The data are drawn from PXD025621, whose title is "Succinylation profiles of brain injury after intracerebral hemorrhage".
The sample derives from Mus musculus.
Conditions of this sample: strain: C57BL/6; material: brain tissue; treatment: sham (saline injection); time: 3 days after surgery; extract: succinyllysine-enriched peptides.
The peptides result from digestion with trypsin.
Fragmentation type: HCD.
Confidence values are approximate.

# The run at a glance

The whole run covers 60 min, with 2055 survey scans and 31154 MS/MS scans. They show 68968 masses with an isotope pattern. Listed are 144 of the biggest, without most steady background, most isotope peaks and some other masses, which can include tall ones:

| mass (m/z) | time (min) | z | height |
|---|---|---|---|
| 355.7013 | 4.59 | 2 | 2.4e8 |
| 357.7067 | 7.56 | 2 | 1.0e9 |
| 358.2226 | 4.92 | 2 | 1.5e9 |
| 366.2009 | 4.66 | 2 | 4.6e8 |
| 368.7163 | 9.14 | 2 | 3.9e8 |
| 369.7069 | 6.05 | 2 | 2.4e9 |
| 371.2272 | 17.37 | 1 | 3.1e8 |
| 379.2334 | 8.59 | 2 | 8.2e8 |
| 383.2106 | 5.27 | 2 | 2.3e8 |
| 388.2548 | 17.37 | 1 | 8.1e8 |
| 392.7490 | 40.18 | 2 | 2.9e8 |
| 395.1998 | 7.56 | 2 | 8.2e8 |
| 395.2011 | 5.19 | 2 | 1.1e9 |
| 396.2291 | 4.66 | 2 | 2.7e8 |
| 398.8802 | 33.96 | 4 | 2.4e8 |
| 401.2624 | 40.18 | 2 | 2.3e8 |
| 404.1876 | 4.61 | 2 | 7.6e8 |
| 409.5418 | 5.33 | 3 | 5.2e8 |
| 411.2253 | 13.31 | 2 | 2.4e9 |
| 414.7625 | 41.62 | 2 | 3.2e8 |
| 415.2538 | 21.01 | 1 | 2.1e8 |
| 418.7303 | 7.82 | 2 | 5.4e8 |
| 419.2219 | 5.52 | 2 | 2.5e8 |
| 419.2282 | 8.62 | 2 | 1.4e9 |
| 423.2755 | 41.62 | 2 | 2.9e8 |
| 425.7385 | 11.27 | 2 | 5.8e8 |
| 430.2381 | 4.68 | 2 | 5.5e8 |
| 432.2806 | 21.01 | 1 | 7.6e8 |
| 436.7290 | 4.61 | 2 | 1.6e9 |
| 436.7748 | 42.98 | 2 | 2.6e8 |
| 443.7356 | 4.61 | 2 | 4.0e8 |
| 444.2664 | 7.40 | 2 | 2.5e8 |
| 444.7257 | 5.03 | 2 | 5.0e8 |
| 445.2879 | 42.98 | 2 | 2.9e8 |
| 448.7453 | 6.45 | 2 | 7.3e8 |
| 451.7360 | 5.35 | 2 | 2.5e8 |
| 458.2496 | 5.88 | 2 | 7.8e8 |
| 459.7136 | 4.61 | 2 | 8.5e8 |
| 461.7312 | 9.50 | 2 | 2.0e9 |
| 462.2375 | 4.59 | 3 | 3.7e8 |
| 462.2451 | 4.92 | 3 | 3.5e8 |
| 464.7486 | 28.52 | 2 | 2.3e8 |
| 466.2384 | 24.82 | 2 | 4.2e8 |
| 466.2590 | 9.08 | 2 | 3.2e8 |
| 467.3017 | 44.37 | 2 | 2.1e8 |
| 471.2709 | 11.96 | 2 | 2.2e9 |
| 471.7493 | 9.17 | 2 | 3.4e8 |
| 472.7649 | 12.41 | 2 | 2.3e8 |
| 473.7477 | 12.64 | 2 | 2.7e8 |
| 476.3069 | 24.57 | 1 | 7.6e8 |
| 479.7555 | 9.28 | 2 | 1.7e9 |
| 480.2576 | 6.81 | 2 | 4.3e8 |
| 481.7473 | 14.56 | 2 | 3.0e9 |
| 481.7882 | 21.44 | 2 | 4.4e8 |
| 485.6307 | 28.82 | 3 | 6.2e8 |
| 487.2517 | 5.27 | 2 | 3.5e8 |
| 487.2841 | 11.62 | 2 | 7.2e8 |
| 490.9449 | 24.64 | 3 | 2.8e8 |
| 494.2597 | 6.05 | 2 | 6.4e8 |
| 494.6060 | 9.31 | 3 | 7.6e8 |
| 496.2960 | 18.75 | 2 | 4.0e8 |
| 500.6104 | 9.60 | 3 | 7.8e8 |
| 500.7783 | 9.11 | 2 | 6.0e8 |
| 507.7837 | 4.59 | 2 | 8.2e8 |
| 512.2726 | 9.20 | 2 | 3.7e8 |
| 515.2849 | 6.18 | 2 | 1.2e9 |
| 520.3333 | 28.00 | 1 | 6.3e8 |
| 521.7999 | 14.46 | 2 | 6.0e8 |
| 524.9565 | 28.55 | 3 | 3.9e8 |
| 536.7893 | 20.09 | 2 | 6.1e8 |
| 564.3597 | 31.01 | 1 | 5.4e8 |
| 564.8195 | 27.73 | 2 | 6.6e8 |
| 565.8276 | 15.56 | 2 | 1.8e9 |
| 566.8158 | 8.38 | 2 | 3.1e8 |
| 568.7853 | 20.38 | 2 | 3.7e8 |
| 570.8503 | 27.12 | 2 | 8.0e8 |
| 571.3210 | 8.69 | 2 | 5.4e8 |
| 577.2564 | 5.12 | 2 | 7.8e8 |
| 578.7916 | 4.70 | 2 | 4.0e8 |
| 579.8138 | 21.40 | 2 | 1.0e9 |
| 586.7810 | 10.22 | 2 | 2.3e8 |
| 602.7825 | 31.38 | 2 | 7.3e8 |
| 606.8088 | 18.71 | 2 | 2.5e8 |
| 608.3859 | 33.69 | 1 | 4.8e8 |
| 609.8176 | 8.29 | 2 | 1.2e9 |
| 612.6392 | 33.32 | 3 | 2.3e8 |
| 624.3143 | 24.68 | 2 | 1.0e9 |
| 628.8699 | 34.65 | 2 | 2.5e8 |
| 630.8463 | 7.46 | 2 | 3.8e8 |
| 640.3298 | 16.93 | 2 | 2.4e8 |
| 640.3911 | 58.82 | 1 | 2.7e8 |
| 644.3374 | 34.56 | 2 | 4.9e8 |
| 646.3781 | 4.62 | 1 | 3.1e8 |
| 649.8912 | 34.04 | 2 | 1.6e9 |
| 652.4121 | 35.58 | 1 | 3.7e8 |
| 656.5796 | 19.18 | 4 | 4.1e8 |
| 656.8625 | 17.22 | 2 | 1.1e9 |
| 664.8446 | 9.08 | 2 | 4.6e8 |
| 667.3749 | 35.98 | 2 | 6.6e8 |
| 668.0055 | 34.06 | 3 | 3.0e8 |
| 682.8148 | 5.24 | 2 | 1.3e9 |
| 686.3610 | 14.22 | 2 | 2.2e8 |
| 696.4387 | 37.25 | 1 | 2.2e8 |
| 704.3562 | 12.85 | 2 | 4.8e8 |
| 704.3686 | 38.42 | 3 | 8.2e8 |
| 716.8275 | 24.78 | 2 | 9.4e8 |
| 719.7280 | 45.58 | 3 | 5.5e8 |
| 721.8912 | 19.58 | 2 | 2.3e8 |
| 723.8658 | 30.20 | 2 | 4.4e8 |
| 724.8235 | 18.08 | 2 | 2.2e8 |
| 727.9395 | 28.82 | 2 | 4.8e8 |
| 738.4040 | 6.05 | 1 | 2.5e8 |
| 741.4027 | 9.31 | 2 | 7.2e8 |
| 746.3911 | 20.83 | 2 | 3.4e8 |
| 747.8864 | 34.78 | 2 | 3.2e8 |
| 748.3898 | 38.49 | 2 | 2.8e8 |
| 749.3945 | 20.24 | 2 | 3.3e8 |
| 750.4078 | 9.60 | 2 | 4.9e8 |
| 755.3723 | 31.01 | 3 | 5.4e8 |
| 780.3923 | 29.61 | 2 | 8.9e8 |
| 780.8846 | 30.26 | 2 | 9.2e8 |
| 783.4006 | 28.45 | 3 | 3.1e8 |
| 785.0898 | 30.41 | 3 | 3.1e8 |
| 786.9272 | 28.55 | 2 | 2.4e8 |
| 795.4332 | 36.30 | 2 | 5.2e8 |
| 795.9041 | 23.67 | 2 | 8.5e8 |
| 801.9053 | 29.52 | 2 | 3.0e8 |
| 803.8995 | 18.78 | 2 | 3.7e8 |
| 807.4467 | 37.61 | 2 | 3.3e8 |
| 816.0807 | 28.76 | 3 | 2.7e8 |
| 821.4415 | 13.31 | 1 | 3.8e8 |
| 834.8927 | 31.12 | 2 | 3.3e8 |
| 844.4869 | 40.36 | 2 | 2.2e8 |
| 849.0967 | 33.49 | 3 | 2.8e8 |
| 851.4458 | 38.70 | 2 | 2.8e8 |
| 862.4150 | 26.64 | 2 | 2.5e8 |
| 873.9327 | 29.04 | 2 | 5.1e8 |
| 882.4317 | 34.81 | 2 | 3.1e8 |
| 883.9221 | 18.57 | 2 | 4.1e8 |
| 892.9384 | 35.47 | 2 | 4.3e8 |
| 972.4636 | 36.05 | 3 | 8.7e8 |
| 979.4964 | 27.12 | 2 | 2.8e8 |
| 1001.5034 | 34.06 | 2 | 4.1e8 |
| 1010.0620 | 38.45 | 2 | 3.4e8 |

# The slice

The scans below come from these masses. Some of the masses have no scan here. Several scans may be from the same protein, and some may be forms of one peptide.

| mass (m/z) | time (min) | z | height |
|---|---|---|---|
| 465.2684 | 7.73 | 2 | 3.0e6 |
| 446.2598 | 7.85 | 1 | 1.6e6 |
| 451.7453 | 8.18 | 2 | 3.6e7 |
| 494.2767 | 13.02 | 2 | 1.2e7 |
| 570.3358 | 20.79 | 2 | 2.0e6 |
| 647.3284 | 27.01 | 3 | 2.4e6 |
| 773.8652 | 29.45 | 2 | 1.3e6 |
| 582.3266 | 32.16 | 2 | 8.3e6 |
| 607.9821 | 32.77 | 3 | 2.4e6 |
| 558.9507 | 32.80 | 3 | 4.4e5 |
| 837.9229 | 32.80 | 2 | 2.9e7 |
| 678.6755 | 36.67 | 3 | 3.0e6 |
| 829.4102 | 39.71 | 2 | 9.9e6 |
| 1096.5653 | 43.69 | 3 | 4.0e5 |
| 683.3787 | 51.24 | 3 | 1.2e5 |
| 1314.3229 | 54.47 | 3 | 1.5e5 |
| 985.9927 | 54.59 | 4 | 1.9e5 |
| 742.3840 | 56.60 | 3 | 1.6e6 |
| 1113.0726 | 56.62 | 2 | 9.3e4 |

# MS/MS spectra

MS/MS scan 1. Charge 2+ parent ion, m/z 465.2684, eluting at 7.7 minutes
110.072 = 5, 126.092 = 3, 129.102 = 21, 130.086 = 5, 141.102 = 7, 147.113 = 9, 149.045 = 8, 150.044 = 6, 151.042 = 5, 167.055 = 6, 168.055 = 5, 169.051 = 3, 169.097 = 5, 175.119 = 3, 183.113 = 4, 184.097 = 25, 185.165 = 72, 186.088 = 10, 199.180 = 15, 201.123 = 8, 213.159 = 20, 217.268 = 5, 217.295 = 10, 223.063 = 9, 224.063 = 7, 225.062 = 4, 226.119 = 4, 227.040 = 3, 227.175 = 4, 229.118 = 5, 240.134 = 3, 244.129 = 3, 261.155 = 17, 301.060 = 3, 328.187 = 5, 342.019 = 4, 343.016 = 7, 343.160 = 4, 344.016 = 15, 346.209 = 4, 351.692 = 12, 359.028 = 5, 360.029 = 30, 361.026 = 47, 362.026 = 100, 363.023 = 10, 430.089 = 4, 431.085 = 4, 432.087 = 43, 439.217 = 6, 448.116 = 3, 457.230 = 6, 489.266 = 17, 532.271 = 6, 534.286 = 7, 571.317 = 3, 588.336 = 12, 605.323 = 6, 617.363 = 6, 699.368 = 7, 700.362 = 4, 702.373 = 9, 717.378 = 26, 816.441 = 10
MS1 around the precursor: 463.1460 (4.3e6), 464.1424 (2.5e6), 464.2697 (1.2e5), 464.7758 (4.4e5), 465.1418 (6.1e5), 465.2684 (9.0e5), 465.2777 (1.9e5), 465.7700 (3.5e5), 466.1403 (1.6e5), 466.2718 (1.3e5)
Best match: IVEVK(succ)NK, secure
Source protein: Lon protease homolog, mitochondrial (Lonp1, Q8CGK3)
Fragment assignments: a2 = 185.165 | y5 = 717.378 | y1-H2O = 129.102 | b2 = 213.159 | y2 = 261.155 | y3 = 489.266 | y4 = 588.336 | y6 = 816.441 | y1 = 147.113 | y5-H2O = 699.368 | internal-EVK(succ)-H2O = 439.217 | internal-EVK(succ) = 457.230 | y1-NH3 = 130.086 | internal-VEV = 328.187 | y2-NH3 = 244.129

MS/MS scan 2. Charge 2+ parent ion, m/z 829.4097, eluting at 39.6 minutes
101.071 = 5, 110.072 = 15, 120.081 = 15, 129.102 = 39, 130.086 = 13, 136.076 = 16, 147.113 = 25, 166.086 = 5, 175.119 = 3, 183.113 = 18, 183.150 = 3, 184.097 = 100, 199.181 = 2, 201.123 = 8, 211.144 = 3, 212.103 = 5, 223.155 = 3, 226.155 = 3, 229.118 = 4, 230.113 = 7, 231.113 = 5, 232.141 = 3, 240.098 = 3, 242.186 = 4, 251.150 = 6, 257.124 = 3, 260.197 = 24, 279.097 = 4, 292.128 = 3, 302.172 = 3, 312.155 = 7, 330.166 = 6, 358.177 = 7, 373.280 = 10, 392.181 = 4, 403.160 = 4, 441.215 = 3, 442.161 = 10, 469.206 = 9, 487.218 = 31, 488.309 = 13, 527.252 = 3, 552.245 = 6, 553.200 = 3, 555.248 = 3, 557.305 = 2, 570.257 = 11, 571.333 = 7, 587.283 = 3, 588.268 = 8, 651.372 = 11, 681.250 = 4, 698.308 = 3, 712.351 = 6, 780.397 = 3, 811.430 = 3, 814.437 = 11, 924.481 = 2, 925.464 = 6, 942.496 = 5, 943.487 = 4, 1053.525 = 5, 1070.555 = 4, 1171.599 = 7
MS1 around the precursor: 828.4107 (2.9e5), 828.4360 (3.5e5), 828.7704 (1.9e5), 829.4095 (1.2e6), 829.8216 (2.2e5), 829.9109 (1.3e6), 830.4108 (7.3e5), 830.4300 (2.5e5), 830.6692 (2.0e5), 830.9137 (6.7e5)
Best match: (pyro)-QFK(succ)TQQYYDILK, secure
Source protein: Medium-chain acyl-CoA ligase ACSF2, mitochondrial (Acsf2, Q8VCW8)
Fragment assignments: y1-H2O = 129.102 | b3 = 487.218 | y1 = 147.113 | y2 = 260.197 | imm. Y = 136.076 | imm. F = 120.081 | y1-NH3 = 130.086 | y4 = 488.309 | y6 = 814.437 | b4-H2O = 570.257 | y5 = 651.372 | internal-YYD = 442.161 | y3 = 373.280 | b3-H2O = 469.206 | internal-DI-CO = 201.123 | b4 = 588.268 | y9 = 1171.599 | internal-TQ = 230.113 | internal-K(succ)T-H2O = 312.155 | internal-K(succ)T = 330.166 | y7-NH3 = 925.464 | y8-NH3 = 1053.525 | a2 = 231.113 | y7 = 942.496 | imm. Q = 101.071 | internal-TQ-H2O = 212.103 | internal-DI = 229.118 | internal-YDI = 392.181 | y8 = 1070.555 | internal-YD = 279.097 | y2-H2O = 242.186 | internal-QQ = 257.124 | b5-H2O = 698.308 | internal-YYDI = 555.248 | internal-QY = 292.128 | internal-K(succ)T-CO = 302.172 | y7-H2O = 924.481

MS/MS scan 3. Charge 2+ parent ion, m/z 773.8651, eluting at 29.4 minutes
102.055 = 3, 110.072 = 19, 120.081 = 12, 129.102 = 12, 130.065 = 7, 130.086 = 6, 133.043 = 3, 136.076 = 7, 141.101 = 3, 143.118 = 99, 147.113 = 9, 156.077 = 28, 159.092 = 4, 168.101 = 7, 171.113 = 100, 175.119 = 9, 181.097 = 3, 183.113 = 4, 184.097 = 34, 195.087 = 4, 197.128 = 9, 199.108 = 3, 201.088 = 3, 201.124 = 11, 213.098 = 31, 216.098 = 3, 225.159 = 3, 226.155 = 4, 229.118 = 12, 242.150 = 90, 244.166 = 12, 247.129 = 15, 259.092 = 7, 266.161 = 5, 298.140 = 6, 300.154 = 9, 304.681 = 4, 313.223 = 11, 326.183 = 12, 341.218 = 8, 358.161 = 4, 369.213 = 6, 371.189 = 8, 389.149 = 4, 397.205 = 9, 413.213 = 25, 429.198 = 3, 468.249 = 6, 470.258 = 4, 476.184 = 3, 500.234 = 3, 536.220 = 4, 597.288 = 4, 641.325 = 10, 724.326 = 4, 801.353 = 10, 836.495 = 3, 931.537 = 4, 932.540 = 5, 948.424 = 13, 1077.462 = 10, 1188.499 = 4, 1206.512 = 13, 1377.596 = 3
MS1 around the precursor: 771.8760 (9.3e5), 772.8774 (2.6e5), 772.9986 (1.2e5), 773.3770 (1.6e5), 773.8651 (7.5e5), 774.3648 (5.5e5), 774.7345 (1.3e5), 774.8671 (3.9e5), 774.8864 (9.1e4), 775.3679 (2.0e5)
Best match: AVAVEEFC(cam)K(succ)SLGH, probable
Source protein: Palmitoyl-protein thioesterase ABHD10, mitochondrial (Abhd10, Q6PE15)
Fragment assignments: b2 = 171.113 | a2 = 143.118 | b3 = 242.150 | y2 = 213.098 | y1 = 156.077 | y4 = 413.213 | imm. H = 110.072 | y9 = 1206.512 | y7 = 948.424 | imm. F = 120.081 | internal-VE = 229.118 | y3 = 326.183 | internal-SL = 201.124 | a4 = 313.223 | y8 = 1077.462 | y6 = 801.353 | y5 = 641.325 | internal-AVE = 300.154 | b4 = 341.218 | internal-EE = 259.092 | internal-SL-H2O = 183.113 | y2-H2O = 195.087 | internal-FC(cam)K(succ) = 536.220 | b5 = 470.258 | internal-VEE = 358.161 | y9-H2O = 1188.499 | internal-C(cam)K(succ) = 389.149 | imm. E = 102.055 | internal-AVEE = 429.198 | imm. C(cam) = 133.043 | internal-C(cam)K(succ)S = 476.184

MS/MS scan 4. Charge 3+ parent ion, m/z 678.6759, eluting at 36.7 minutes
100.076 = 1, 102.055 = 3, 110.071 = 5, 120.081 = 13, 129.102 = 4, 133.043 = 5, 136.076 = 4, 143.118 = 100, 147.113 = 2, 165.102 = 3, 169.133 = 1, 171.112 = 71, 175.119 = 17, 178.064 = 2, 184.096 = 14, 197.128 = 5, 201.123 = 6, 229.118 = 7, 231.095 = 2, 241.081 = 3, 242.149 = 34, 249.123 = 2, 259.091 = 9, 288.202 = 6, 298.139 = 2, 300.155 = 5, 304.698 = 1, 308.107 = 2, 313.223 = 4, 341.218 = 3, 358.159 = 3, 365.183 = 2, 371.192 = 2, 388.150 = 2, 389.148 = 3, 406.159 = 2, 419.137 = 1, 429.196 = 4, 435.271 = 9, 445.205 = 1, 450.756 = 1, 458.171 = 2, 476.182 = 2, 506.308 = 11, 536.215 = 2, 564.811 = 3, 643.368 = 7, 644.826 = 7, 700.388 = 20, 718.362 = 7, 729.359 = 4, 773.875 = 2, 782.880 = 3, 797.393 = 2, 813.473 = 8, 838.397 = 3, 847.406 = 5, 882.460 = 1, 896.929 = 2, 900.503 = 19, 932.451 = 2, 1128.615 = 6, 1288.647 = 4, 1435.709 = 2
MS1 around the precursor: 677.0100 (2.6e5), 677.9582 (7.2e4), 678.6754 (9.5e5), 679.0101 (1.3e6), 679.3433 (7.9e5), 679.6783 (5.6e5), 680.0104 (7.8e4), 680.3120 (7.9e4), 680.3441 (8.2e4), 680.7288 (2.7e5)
Compared with scan 3, the neutral mass is about 487.29 Da heavier. Shared peaks include that scan's b2, b3 and b4. Moved by the same mass: scan 3's y1 to 643.368 (y5 here), y2 to 700.388 (y6 here), y3 to 813.473 (y7 here), y4 to 900.503 (y8 here), y5 to 1128.615 (y9 here).
Best match: AVAVEEFC(cam)K(succ)SLGHAFIR, secure
Source protein: Palmitoyl-protein thioesterase ABHD10, mitochondrial (Abhd10, Q6PE15)
Fragment assignments: a2 = 143.118 | b2 = 171.112 | b3 = 242.149 | y6 = 700.388 | y8 = 900.503 | y1 = 175.119 | imm. F = 120.081 | y4 = 506.308 | y3 = 435.271 | internal-EE = 259.091 | y7 = 813.473 | y10 2+ = 644.826 | y5 = 643.368 | y11 2+ = 718.362 | internal-VE = 229.118 | y2 = 288.202 | internal-SL = 201.123 | y9 = 1128.615 | imm. H = 110.071 | internal-AVE = 300.155 | y13 2+ = 847.406 | imm. C(cam) = 133.043 | a4 = 313.223 | y10 = 1288.647 | internal-AVEE = 429.196 | y13-H2O 2+ = 838.397 | y12 2+ = 782.880 | internal-VEE = 358.159 | internal-EE-H2O = 241.081 | b4 = 341.218 | imm. E = 102.055 | y9 2+ = 564.811 | internal-C(cam)K(succ) = 389.148 | internal-EEF = 406.159 | y15 2+ = 932.451 | internal-EEF-H2O = 388.150 | internal-FC(cam) = 308.107 | y12-H2O 2+ = 773.875 | internal-C(cam)K(succ)S-H2O = 458.171 | internal-C(cam)K(succ)S = 476.182 | y14 2+ = 896.929 | y11 = 1435.709 | internal-FC(cam)K(succ) = 536.215 | y8 2+ = 450.756

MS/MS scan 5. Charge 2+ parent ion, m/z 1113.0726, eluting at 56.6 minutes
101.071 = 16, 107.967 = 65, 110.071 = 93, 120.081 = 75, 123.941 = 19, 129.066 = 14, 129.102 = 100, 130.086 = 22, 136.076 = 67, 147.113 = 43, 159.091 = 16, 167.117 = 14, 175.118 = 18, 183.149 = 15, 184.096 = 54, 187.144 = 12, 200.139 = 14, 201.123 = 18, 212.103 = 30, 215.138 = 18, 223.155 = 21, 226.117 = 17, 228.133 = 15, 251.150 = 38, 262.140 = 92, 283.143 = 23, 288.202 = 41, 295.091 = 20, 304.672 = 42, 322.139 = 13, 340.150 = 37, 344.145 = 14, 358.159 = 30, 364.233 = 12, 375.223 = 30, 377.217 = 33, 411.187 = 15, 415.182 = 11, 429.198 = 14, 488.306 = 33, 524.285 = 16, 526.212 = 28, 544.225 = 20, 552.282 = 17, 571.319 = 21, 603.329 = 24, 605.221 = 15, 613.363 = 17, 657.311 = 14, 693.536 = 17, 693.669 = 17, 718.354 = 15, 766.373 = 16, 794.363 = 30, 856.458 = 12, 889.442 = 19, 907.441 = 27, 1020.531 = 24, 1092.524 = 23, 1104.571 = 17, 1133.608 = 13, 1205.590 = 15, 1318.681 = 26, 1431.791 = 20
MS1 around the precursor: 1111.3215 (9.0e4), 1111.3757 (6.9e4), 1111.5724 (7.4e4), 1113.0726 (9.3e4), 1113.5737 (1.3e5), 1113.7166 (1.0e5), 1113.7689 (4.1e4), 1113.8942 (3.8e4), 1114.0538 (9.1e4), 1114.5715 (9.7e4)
Best match: EK(succ)ADIHLLIC(cam)TIDDLIDK, secure
Source protein: Palmitoyl-protein thioesterase ABHD10, mitochondrial (Abhd10, Q6PE15)
Fragment assignments: y1-H2O = 129.102 | imm. H = 110.071 | y2 = 262.140 | y1 = 147.113 | internal-IH = 251.150 | b2-H2O = 340.150 | y4 = 488.306 | b6 = 794.363 | y3 = 375.223 | b2 = 358.159 | b4-H2O = 526.212 | b7 = 907.441 | y11 = 1318.681 | y5 = 603.329 | b8 = 1020.531 | y9 = 1092.524 | y1-NH3 = 130.086 | internal-IH-CO = 223.155 | b4 = 544.225 | y12 = 1431.791 | b7-H2O = 889.442 | internal-TI = 215.138 | precursor-NH3 2+ = 1104.571 | a6 = 766.373 | y10 = 1205.590 | b3-H2O = 411.187 | y6 = 718.354 | b3 = 429.198 | b5 = 657.311 | internal-IDD = 344.145 | b9 = 1133.608 | internal-IHL = 364.233 | internal-TI-CO = 187.144 | internal-K(succ)AD = 415.182

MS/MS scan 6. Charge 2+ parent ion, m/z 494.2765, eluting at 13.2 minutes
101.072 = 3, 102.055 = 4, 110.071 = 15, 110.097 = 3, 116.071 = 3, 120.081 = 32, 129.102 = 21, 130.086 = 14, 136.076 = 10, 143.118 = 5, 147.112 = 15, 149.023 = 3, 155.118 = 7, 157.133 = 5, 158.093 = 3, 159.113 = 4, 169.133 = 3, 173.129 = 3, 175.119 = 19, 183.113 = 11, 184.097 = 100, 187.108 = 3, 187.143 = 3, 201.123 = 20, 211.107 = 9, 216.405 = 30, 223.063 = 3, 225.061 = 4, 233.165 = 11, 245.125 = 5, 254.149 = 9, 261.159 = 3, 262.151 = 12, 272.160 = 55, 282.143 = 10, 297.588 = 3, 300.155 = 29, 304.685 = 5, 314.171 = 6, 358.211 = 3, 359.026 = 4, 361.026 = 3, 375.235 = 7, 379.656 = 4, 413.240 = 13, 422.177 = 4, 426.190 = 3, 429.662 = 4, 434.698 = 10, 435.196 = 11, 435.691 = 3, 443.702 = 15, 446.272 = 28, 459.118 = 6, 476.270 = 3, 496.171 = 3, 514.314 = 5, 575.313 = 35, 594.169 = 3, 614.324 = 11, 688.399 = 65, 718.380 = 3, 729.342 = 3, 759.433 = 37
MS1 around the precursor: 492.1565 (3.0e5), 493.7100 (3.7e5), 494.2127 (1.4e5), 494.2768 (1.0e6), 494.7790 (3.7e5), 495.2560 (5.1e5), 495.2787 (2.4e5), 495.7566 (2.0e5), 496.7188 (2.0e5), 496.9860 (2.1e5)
Best match: K(succ)ALEAISR, secure
Source protein: Medium-chain acyl-CoA ligase ACSF2, mitochondrial (Acsf2, Q8VCW8)
Fragment assignments: y6 = 688.399 | a2 = 272.160 | y7 = 759.433 | y5 = 575.313 | b2 = 300.155 | y4 = 446.272 | a1 = 201.123 | y1 = 175.119 | b3 = 413.240 | y2 = 262.151 | b2-H2O = 282.143 | y3 = 375.235 | internal-ALE = 314.171 | y2-NH3 = 245.125 | imm. E = 102.055 | y3-NH3 = 358.211 | y1-NH3 = 158.093

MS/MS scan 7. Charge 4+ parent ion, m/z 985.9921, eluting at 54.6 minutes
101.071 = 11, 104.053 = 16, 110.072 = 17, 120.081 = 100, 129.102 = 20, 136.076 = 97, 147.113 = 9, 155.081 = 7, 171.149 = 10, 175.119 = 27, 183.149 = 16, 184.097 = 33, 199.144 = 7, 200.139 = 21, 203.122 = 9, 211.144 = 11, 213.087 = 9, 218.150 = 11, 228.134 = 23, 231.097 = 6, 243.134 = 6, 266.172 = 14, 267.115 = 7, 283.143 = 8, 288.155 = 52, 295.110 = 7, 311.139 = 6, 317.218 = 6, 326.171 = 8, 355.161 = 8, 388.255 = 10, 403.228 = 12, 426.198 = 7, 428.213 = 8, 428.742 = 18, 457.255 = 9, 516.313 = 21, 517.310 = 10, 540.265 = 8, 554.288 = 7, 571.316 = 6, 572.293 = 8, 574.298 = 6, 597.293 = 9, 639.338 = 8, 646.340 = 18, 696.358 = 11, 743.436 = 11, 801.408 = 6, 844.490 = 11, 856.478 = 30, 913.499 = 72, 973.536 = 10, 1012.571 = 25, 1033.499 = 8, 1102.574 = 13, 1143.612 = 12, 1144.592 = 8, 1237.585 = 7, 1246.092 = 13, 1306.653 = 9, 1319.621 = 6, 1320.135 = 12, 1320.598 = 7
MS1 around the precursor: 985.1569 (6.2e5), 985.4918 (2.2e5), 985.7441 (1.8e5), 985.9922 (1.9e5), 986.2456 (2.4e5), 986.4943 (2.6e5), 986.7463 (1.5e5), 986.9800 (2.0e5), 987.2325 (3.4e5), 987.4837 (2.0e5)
Best match: VVDNPIYLSDMGAALTGAESHELQDVLEETNILK(succ)R, probable
Source protein: Lon protease homolog, mitochondrial (Lonp1, Q8CGK3)
Fragment assignments: imm. Y = 136.076 | y1 = 175.119 | y3 = 516.313 | y15 3+ = 646.340 | imm. H = 110.072 | imm. M = 104.053 | y8 = 1102.574 | y2 = 403.228 | imm. Q = 101.071 | y6 = 844.490 | y5 = 743.436 | y7 = 973.536 | a2 = 171.149 | b4 = 428.213 | internal-VDNP = 426.198 | b2 = 199.144 | b7 = 801.408

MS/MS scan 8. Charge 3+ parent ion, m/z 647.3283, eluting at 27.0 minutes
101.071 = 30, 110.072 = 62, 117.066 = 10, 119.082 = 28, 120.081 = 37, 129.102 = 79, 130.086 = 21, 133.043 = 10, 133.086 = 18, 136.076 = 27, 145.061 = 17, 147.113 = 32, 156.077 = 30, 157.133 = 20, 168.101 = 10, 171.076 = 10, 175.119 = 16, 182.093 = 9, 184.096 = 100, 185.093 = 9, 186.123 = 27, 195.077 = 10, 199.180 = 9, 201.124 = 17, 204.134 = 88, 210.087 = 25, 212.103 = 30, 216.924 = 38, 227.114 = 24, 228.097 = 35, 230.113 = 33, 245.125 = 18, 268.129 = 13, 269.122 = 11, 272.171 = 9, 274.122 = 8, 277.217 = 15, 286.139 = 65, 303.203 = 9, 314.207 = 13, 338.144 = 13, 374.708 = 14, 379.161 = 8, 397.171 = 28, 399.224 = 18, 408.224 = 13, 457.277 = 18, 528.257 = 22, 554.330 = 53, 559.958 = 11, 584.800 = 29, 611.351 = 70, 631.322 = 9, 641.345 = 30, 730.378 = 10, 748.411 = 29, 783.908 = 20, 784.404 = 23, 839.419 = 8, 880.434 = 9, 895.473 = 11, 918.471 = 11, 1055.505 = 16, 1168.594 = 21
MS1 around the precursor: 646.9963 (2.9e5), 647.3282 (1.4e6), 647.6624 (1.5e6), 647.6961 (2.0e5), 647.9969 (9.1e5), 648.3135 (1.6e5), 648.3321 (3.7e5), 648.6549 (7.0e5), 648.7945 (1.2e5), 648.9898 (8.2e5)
Best match: GSTQGK(succ)ILC(cam)FHGPPGVGK, secure
Source protein: Lon protease homolog, mitochondrial (Lonp1, Q8CGK3)
Fragment assignments: y2 = 204.134 | y1-H2O = 129.102 | y7 = 611.351 | internal-GK(succ) = 286.139 | imm. H = 110.072 | y6 = 554.330 | imm. F = 120.081 | b3-H2O = 228.097 | internal-TQ = 230.113 | y1 = 147.113 | y12 2+ = 641.345 | imm. Q = 101.071 | internal-TQ-H2O = 212.103 | y11 2+ = 584.800 | y8 = 748.411 | y2-H2O = 186.123 | y14 2+ 13C = 784.404 | y10 2+ = 528.257 | y1-NH3 = 130.086 | y11 = 1168.594 | y14 2+ = 783.908 | internal-GK(succ)I = 399.224 | y5 = 457.277 | b2 = 145.061 | y10 = 1055.505 | y8 2+ = 374.708 | internal-PPGVG = 408.224 | y9 = 895.473 | a2 = 117.066 | imm. C(cam) = 133.043 | y3 = 303.203 | y15-NH3 2+ = 839.419 | internal-LC(cam) = 274.122

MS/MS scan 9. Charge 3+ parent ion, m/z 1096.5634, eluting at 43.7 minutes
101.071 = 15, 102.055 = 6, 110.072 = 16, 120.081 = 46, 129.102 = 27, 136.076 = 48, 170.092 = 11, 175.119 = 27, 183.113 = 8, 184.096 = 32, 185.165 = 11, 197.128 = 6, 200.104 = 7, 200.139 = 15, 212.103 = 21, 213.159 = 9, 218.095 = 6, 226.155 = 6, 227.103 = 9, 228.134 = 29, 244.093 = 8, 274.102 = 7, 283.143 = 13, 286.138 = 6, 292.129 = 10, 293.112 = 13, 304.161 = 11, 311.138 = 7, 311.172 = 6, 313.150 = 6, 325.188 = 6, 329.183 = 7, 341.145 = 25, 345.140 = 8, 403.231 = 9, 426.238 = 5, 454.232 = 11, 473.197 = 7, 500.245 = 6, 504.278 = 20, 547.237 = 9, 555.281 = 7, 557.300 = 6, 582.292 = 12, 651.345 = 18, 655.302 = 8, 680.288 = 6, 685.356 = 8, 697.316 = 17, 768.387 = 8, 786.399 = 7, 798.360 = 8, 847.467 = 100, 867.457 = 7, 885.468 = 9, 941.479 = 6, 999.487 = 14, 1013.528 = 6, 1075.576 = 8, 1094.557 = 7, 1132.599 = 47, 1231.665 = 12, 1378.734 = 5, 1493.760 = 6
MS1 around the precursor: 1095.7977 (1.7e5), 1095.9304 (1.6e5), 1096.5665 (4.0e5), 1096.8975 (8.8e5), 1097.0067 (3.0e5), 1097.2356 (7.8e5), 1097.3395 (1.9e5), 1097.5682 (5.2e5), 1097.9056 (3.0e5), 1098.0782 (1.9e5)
Best match: IVSGEAQTVQVTPENLQDFVGK(succ)PVFTVER, secure
Source protein: Lon protease homolog, mitochondrial (Lonp1, Q8CGK3)
Fragment assignments: y7 = 847.467 | y9 = 1132.599 | imm. F = 120.081 | internal-VQ = 228.134 | y1 = 175.119 | internal-PEN = 341.145 | y4 = 504.278 | y5 = 651.345 | internal-PENLQD = 697.316 | internal-VQ-CO = 200.139 | imm. Q = 101.071 | y10 = 1231.665 | internal-PENLQ = 582.292 | y2 = 304.161 | a2 = 185.165 | internal-PENL = 454.232 | y3 = 403.231 | b9 = 885.468 | b2 = 213.159 | internal-PE = 227.103 | y8 = 1075.576 | b8-H2O = 768.387 | internal-EN = 244.093 | b7 = 685.356 | internal-SGEA = 345.140 | b9-H2O = 867.457 | b8 = 786.399 | internal-AQ = 200.104 | internal-QTV = 329.183 | internal-SGE = 274.102 | internal-PV = 197.128 | internal-GK(succ) = 286.138 | b10 = 1013.528 | internal-QTV-H2O = 311.172 | y12 = 1493.760 | b6 = 557.300 | imm. E = 102.055 | internal-QVTP = 426.238 | y11 = 1378.734

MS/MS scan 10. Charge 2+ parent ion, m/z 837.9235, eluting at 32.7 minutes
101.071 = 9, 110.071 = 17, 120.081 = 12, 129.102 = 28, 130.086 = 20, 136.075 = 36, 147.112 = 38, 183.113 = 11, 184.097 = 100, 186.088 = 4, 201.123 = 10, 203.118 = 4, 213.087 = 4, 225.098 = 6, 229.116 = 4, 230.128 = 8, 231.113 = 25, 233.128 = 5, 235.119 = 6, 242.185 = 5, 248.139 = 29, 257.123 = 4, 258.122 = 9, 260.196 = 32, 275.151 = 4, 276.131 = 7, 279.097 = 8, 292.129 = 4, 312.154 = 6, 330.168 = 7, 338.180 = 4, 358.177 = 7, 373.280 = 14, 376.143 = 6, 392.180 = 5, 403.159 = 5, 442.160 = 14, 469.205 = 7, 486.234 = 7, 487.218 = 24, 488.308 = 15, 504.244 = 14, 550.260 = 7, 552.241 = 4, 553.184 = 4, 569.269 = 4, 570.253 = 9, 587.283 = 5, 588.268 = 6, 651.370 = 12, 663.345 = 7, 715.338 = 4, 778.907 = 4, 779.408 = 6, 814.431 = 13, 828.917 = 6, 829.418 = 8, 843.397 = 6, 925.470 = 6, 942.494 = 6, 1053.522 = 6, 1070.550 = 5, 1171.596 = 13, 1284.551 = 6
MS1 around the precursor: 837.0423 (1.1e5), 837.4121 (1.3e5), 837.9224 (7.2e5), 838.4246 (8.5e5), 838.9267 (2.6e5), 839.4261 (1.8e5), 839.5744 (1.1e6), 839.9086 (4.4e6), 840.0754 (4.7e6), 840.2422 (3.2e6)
Compared with scan 2, this peptide measures about 17.03 Da heavier. Shared peaks include scan 2's y2, y3, y4, y5, y6, y7, y8 and y9. Moved by the same mass: that scan's b3 to 504.244.
Best match: QFK(succ)TQQYYDILK, secure
Source protein: Medium-chain acyl-CoA ligase ACSF2, mitochondrial (Acsf2, Q8VCW8)
Fragment assignments: y1 = 147.112 | imm. Y = 136.075 | y2 = 260.196 | a2 = 248.139 | y1-H2O = 129.102 | b3-NH3 = 487.218 | y1-NH3 = 130.086 | y4 = 488.308 | internal-YYD = 442.160 | y3 = 373.280 | b3 = 504.244 | y9 = 1171.596 | y6 = 814.431 | imm. F = 120.081 | y5 = 651.370 | internal-DI-CO = 201.123 | b2-H2O = 258.122 | a1 = 101.071 | precursor-H2O 2+ 13C = 829.418 | internal-YD = 279.097 | internal-K(succ)T = 330.168 | b3-H2O = 486.234 | b2 = 276.131 | y8-NH3 = 1053.522 | b6-H2O = 843.397 | y7-NH3 = 925.470 | b9-H2O = 1284.551 | b4-NH3 = 588.268 | precursor-H2O 2+ = 828.917 | y7 = 942.494 | internal-K(succ)T-H2O = 312.154 | internal-YDI = 392.180 | y8 = 1070.550 | y2-H2O = 242.185 | b4-H2O = 587.283 | internal-QY = 292.129 | internal-QQ = 257.123 | internal-DI = 229.116 | b5-H2O = 715.338

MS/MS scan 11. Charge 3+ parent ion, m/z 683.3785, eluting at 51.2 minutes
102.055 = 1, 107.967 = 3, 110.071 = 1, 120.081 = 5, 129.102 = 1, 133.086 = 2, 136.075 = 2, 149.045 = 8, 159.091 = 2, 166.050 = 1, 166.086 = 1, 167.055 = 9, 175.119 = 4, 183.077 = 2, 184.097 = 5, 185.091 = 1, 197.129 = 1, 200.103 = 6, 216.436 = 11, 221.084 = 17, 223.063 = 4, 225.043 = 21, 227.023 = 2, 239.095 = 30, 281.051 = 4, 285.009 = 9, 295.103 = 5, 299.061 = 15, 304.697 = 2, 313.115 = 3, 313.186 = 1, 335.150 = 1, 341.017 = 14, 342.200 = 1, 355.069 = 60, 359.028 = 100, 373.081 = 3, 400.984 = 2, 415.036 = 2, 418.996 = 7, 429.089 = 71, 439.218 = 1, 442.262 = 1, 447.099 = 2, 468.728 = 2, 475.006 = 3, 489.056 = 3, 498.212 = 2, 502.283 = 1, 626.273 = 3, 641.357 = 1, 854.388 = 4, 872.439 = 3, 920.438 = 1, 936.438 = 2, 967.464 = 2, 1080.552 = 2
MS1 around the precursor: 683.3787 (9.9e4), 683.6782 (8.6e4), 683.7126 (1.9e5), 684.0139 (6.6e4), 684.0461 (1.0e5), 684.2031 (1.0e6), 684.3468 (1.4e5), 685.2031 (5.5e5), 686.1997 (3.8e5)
Best match: AQLSAAVLTLLIK(succ)QYC(cam)R, probable
Source protein: Lon protease homolog, mitochondrial (Lonp1, Q8CGK3)
Fragment assignments: b2 = 200.103 | y1 = 175.119 | y5 = 854.388 | y4 = 626.273 | y6 = 967.464 | b2-NH3 = 183.077 | y3 = 498.212 | imm. Y = 136.075 | y7 = 1080.552 | y2 = 335.150 | b7 = 641.357 | b3 = 313.186

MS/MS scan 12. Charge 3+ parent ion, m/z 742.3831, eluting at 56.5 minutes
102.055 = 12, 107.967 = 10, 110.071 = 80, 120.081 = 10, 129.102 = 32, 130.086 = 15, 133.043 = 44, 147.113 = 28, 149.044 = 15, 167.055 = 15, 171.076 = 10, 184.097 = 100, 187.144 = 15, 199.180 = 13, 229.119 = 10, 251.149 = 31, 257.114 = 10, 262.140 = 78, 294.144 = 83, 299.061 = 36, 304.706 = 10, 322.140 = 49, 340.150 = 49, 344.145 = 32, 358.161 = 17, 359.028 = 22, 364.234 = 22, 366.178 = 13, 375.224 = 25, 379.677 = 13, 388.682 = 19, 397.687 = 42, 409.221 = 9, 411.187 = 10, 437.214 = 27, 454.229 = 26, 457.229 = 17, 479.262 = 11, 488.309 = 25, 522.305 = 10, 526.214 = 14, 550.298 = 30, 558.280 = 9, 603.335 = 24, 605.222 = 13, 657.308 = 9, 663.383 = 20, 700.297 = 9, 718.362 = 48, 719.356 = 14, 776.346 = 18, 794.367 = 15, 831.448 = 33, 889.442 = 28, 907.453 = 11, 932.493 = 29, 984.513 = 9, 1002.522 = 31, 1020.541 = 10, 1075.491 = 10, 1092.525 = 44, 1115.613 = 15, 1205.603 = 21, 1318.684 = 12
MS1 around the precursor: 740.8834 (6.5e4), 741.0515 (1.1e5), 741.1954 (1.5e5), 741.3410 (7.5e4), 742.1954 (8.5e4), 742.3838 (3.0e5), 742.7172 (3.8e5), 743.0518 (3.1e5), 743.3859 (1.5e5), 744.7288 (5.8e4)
Same neutral mass as scan 5, in a different charge state and at about the same time. The peaks in common include scan 5's y2, y3, y4, y5, y6, y9, y10 and y11.
Best match: EK(succ)ADIHLLIC(cam)TIDDLIDK, secure
Source protein: Palmitoyl-protein thioesterase ABHD10, mitochondrial (Abhd10, Q6PE15)
Fragment assignments: imm. H = 110.071 | y2 = 262.140 | b2-H2O = 340.150 | y6 = 718.362 | y9 = 1092.525 | imm. C(cam) = 133.043 | b6 2+ = 397.687 | y7 = 831.448 | internal-IDD = 344.145 | y1-H2O = 129.102 | b8-H2O = 1002.522 | internal-IH = 251.149 | y8 = 932.493 | b7-H2O = 889.442 | y1 = 147.113 | internal-ADIH = 437.214 | b7 2+ = 454.229 | y3 = 375.224 | y4 = 488.309 | y5 = 603.335 | internal-IHL = 364.234 | y10 = 1205.603 | b6-H2O 2+ = 388.682 | b2 = 358.161 | internal-IDDL = 457.229 | b9-H2O = 1115.613 | b6 = 794.367 | y1-NH3 = 130.086 | b4-H2O = 526.214 | internal-DIH = 366.178 | a1 = 102.055 | y11 = 1318.684 | b7 = 907.453 | internal-DIHL = 479.262 | internal-DI = 229.119 | b3-H2O = 411.187 | b8 = 1020.541 | y9-NH3 = 1075.491 | b5 = 657.308

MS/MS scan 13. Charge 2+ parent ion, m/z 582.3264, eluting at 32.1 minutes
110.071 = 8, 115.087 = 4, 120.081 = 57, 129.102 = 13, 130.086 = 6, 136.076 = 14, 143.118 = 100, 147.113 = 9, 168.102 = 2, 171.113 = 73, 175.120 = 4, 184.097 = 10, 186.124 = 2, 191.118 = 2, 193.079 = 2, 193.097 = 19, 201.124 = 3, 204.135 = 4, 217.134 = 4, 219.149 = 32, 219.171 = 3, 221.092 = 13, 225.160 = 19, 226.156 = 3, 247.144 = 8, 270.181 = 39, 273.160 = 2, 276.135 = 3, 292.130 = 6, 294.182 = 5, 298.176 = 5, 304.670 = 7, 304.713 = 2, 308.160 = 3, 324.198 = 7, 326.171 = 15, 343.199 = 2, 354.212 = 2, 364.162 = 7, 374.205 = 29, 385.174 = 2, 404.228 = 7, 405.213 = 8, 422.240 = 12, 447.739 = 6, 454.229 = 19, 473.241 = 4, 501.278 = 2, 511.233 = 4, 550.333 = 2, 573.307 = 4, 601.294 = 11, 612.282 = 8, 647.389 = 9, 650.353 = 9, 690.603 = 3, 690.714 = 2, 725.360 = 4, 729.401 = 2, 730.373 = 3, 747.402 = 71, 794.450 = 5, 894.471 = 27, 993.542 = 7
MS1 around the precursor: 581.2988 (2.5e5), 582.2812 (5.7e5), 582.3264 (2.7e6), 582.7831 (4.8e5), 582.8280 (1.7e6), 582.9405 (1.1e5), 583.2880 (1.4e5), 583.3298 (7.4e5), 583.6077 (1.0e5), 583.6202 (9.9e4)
Best match: GIVFPK(succ)QFK, secure
Source protein: Medium-chain acyl-CoA ligase ACSF2, mitochondrial (Acsf2, Q8VCW8)
Fragment assignments: a2 = 143.118 | b2 = 171.113 | y5 = 747.402 | imm. F = 120.081 | b3 = 270.181 | internal-VF-CO = 219.149 | y5 2+ = 374.205 | y6 = 894.471 | internal-PK(succ)Q = 454.229 | internal-PK(succ) = 326.171 | y1-H2O = 129.102 | y3 = 422.240 | internal-FPK(succ)Q = 601.294 | y1 = 147.113 | y4 = 650.353 | y3-NH3 = 405.213 | internal-VF = 247.144 | y3-H2O = 404.228 | y7 = 993.542 | y6 2+ = 447.739 | y1-NH3 = 130.086 | y2 = 294.182 | internal-PK(succ)-CO = 298.176 | internal-FPK(succ) = 473.241 | y5-NH3 = 730.373 | internal-QF = 276.135

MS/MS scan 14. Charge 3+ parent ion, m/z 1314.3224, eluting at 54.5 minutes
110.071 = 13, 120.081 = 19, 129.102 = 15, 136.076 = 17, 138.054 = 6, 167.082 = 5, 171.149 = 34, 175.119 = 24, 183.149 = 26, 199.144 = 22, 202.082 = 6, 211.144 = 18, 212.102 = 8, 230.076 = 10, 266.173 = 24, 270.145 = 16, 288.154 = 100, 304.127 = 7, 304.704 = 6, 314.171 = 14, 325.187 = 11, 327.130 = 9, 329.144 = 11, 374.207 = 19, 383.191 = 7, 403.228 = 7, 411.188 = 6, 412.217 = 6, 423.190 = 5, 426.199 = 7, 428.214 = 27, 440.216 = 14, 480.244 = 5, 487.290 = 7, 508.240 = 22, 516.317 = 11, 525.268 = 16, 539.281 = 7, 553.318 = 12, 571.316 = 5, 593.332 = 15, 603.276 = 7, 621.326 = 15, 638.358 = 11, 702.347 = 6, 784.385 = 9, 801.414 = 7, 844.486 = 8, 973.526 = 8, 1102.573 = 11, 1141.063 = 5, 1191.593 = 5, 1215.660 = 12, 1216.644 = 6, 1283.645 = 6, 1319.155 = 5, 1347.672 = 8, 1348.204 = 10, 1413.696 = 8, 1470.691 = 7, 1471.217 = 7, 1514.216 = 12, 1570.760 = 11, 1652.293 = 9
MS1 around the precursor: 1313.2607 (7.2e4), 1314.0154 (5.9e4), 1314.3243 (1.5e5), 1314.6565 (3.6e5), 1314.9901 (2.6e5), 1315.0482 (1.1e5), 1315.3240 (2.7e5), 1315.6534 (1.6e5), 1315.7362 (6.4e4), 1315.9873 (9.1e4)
The same neutral mass as scan 7, in a different charge state and at about the same time. Shared peaks include that scan's b4, b7, y1, y2, y3, y6, y7 and y8.
Best match: VVDNPIYLSDMGAALTGAESHELQDVLEETNILK(succ)R, secure
Source protein: Lon protease homolog, mitochondrial (Lonp1, Q8CGK3)
Fragment assignments: a2 = 171.149 | b4 = 428.214 | internal-PI-CO = 183.149 | y1 = 175.119 | b2 = 199.144 | b5-NH3 = 508.240 | internal-PIY = 374.207 | internal-PI = 211.144 | imm. Y = 136.076 | b5 = 525.268 | b6-NH3 = 621.326 | internal-DNPI = 440.216 | b3 = 314.171 | imm. H = 110.071 | y27 2+ = 1514.216 | y9 = 1215.660 | b6 = 638.358 | internal-NPI = 325.187 | internal-VDN = 329.144 | y28 2+ = 1570.760 | y3 = 516.317 | y8 = 1102.573 | internal-DN = 230.076 | y29 2+ = 1652.293 | internal-DNP = 327.130 | b7-NH3 = 784.385 | y7 = 973.526 | internal-NP = 212.102 | y6 = 844.486 | y24 2+ = 1347.672 | y26 2+ = 1470.691 | internal-PIYL = 487.290 | y2 = 403.228 | b7 = 801.414 | internal-VDNP = 426.199 | internal-DN-CO = 202.082 | b4-NH3 = 411.188 | y22 2+ = 1283.645 | y23 2+ = 1319.155 | y19 2+ = 1141.063 | y20 2+ = 1191.593

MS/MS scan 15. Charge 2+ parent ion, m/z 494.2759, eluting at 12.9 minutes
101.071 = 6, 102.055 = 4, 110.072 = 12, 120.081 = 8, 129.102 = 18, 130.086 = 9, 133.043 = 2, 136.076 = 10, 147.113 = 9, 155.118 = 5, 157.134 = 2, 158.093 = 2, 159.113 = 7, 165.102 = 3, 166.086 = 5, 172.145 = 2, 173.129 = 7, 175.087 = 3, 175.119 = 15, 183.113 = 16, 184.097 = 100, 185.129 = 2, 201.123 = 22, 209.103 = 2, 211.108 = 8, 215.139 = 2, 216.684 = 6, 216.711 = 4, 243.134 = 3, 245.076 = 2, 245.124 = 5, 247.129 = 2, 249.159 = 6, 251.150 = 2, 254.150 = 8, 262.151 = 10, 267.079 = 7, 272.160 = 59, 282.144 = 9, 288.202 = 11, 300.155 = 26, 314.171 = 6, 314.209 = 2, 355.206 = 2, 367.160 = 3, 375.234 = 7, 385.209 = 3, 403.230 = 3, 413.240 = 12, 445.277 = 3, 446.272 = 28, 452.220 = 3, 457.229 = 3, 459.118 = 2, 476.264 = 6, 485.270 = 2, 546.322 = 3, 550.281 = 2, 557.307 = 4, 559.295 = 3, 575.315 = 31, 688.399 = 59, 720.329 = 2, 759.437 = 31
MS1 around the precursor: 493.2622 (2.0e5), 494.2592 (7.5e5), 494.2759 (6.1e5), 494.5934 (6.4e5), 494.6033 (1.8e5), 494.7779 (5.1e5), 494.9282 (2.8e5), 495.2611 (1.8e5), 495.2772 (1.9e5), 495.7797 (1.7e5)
Same precursor as scan 6 and at about the same time. The peaks in common include scan 6's b3, y1, y2, y3, y4, y5, y6 and y7.
Best match: K(succ)ALEAISR, secure
Source protein: Medium-chain acyl-CoA ligase ACSF2, mitochondrial (Acsf2, Q8VCW8)
Fragment assignments: a2 = 272.160 | y6 = 688.399 | y7 = 759.437 | y5 = 575.315 | y4 = 446.272 | b2 = 300.155 | a1 = 201.123 | y1 = 175.119 | b3 = 413.240 | y2 = 262.151 | b2-H2O = 282.144 | y3 = 375.234 | internal-ALE = 314.171 | y2-NH3 = 245.124 | imm. E = 102.055 | y5-H2O = 557.307 | internal-LE = 243.134 | internal-ALEA = 385.209 | y1-NH3 = 158.093 | internal-AL-CO = 157.134 | precursor-H2O 2+ = 485.270 | internal-LE-CO = 215.139 | internal-AL = 185.129

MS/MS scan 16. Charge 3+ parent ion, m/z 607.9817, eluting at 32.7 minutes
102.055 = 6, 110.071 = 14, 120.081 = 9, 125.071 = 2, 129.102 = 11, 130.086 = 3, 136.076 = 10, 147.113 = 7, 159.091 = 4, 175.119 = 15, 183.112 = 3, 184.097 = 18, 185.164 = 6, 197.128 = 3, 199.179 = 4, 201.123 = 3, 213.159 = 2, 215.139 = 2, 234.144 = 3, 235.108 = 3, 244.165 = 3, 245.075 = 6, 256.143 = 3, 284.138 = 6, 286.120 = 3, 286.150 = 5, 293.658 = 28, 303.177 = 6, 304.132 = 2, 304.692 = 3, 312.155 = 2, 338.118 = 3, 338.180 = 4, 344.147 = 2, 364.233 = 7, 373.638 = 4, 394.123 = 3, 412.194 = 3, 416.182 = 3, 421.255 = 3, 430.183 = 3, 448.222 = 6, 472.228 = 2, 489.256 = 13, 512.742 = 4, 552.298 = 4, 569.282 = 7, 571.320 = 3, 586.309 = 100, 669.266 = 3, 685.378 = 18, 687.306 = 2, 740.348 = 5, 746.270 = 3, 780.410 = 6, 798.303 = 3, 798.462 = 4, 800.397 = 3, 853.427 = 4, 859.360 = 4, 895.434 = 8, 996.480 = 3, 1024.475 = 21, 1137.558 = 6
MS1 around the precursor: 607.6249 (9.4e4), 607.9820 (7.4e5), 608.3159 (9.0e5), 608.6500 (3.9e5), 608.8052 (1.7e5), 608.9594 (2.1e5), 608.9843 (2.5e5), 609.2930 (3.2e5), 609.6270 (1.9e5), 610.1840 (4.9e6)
Best match: LLHGMK(succ)DEIVPWQR, secure
Source protein: Palmitoyl-protein thioesterase ABHD10, mitochondrial (Abhd10, Q6PE15)
Fragment assignments: y4 = 586.309 | y4 2+ = 293.658 | b8 = 1024.475 | y5 = 685.378 | y1 = 175.119 | imm. H = 110.071 | y3 = 489.256 | b7 = 895.434 | b9 2+ = 569.282 | b3 = 364.233 | imm. E = 102.055 | y2 = 303.177 | internal-IV-CO = 185.164 | internal-PW = 284.138 | b7 2+ = 448.222 | internal-DE = 245.075 | b9 = 1137.558 | b6 = 780.410 | y2-NH3 = 286.150 | y6 = 798.462 | a2 = 199.179 | b5 = 552.298 | b8 2+ = 512.742 | imm. W = 159.091 | internal-PWQ = 412.194 | b4 = 421.255 | internal-PW-CO = 256.143 | a8 = 996.480 | internal-VP = 197.128 | internal-IV = 213.159 | y3-NH3 = 472.228 | internal-K(succ)D = 344.147

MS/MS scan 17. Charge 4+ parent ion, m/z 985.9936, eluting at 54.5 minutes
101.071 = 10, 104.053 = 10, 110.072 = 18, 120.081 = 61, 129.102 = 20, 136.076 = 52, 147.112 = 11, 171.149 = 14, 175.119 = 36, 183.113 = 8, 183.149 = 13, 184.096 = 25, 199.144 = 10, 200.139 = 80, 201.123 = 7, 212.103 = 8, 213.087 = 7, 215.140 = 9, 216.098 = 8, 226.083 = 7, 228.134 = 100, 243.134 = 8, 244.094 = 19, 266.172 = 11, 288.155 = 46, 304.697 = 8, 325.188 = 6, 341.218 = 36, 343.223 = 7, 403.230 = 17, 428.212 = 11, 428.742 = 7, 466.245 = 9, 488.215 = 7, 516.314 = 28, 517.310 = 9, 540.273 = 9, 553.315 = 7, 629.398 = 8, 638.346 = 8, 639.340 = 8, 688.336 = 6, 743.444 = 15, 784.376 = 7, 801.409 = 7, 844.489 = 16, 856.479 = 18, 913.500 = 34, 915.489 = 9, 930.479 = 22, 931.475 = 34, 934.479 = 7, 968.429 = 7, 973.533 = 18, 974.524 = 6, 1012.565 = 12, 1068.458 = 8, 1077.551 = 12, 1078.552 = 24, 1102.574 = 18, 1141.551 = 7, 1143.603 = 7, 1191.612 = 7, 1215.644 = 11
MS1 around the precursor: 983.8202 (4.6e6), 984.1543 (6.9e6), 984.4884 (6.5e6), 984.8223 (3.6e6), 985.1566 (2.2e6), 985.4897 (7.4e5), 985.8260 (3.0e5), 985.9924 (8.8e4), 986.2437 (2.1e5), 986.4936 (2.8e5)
The same neutral mass as scan 14, in a different charge state and at about the same time. Shared peaks include scan 14's b7, y1, y2, y3, y6, y7, y8 and y9.
Best match: VVDNPIYLSDMGAALTGAESHELQDVLEETNILK(succ)R, probable
Source protein: Lon protease homolog, mitochondrial (Lonp1, Q8CGK3)
Fragment assignments: imm. Y = 136.076 | internal-NIL = 341.218 | y1 = 175.119 | y3 = 516.314 | imm. H = 110.072 | y7 = 973.533 | y8 = 1102.574 | y2 = 403.230 | y6 = 844.489 | y5 = 743.444 | a2 = 171.149 | y9 = 1215.644 | b4 = 428.212 | b2 = 199.144 | imm. M = 104.053 | imm. Q = 101.071 | b6 = 638.346 | y4 = 629.398 | b7-NH3 = 784.376 | b7 = 801.409 | internal-NPI = 325.188

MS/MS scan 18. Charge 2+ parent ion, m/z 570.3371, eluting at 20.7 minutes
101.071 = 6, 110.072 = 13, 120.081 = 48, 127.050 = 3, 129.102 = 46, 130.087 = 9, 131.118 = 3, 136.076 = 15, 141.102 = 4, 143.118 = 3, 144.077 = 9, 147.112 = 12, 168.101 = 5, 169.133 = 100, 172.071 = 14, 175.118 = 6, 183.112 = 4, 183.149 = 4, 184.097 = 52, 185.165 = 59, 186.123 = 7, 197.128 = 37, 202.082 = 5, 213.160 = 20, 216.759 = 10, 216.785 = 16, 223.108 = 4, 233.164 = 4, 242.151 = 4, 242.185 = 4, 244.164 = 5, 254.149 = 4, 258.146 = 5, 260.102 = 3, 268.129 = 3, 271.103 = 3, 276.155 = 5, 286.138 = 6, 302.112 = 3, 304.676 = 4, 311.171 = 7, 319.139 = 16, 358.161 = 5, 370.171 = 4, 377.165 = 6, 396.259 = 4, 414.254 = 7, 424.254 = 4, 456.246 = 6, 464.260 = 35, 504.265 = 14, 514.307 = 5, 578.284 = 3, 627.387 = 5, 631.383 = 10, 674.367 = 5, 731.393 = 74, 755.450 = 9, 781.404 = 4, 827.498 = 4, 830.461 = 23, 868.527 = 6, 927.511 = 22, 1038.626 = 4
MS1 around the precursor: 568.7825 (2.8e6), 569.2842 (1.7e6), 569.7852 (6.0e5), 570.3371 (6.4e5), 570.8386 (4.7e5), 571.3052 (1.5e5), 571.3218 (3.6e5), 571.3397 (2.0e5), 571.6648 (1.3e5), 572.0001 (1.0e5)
Best match: VLPVGGIK(succ)EK, secure
Source protein: Lon protease homolog, mitochondrial (Lonp1, Q8CGK3)
Fragment assignments: y6 = 731.393 | a2 = 185.165 | y1-H2O = 129.102 | y8 2+ = 464.260 | y7 = 830.461 | y8 = 927.511 | b2 = 213.160 | y3 = 504.265 | y1 = 147.112 | y1-NH3 = 130.087 | internal-PVGG = 311.171 | internal-GGIK(succ) = 456.246 | y2 = 276.155 | y5 = 674.367 | y2-H2O = 258.146 | internal-PVG = 254.149 | internal-PVGGI = 424.254

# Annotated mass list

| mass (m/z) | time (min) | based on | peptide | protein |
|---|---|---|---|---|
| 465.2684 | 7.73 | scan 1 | IVEVK(succ)NK | Lonp1 |
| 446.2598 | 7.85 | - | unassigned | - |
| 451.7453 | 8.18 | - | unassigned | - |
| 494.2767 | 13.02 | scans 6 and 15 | K(succ)ALEAISR | Acsf2 |
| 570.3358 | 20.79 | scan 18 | VLPVGGIK(succ)EK | Lonp1 |
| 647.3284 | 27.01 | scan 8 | GSTQGK(succ)ILC(cam)FHGPPGVGK | Lonp1 |
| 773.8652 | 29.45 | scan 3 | AVAVEEFC(cam)K(succ)SLGH | Abhd10 |
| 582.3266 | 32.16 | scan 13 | GIVFPK(succ)QFK | Acsf2 |
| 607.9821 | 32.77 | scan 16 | LLHGMK(succ)DEIVPWQR | Abhd10 |
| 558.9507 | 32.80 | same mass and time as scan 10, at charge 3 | QFK(succ)TQQYYDILK | Acsf2 |
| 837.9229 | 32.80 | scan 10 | QFK(succ)TQQYYDILK | Acsf2 |
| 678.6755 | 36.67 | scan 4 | AVAVEEFC(cam)K(succ)SLGHAFIR | Abhd10 |
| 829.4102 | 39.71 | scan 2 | (pyro)-QFK(succ)TQQYYDILK | Acsf2 |
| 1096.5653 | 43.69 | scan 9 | IVSGEAQTVQVTPENLQDFVGK(succ)PVFTVER | Lonp1 |
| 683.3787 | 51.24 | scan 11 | AQLSAAVLTLLIK(succ)QYC(cam)R | Lonp1 |
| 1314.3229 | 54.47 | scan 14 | VVDNPIYLSDMGAALTGAESHELQDVLEETNILK(succ)R | Lonp1 |
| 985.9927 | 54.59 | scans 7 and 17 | VVDNPIYLSDMGAALTGAESHELQDVLEETNILK(succ)R | Lonp1 |
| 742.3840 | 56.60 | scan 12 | EK(succ)ADIHLLIC(cam)TIDDLIDK | Abhd10 |
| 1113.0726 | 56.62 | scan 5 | EK(succ)ADIHLLIC(cam)TIDDLIDK | Abhd10 |

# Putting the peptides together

- Scans 1, 7, 8, 9, 11, 14, 17 and 18: 6 peptides of Lon protease homolog, mitochondrial (Lonp1, Q8CGK3). These scans cover residues 129-135, 313-347, 501-518, 678-694, 716-744 and 878-887 of its 949 residues.
- Scans 2, 6, 10, 13 and 15: 3 peptides of Medium-chain acyl-CoA ligase ACSF2, mitochondrial (Acsf2, Q8VCW8). These scans cover residues 174-191 and 340-347 of its 615 residues.
- Scans 3, 4, 5, 12 and 16: 4 peptides of Palmitoyl-protein thioesterase ABHD10, mitochondrial (Abhd10, Q6PE15). These scans cover residues 84-100, 234-247 and 274-291 of its 297 residues.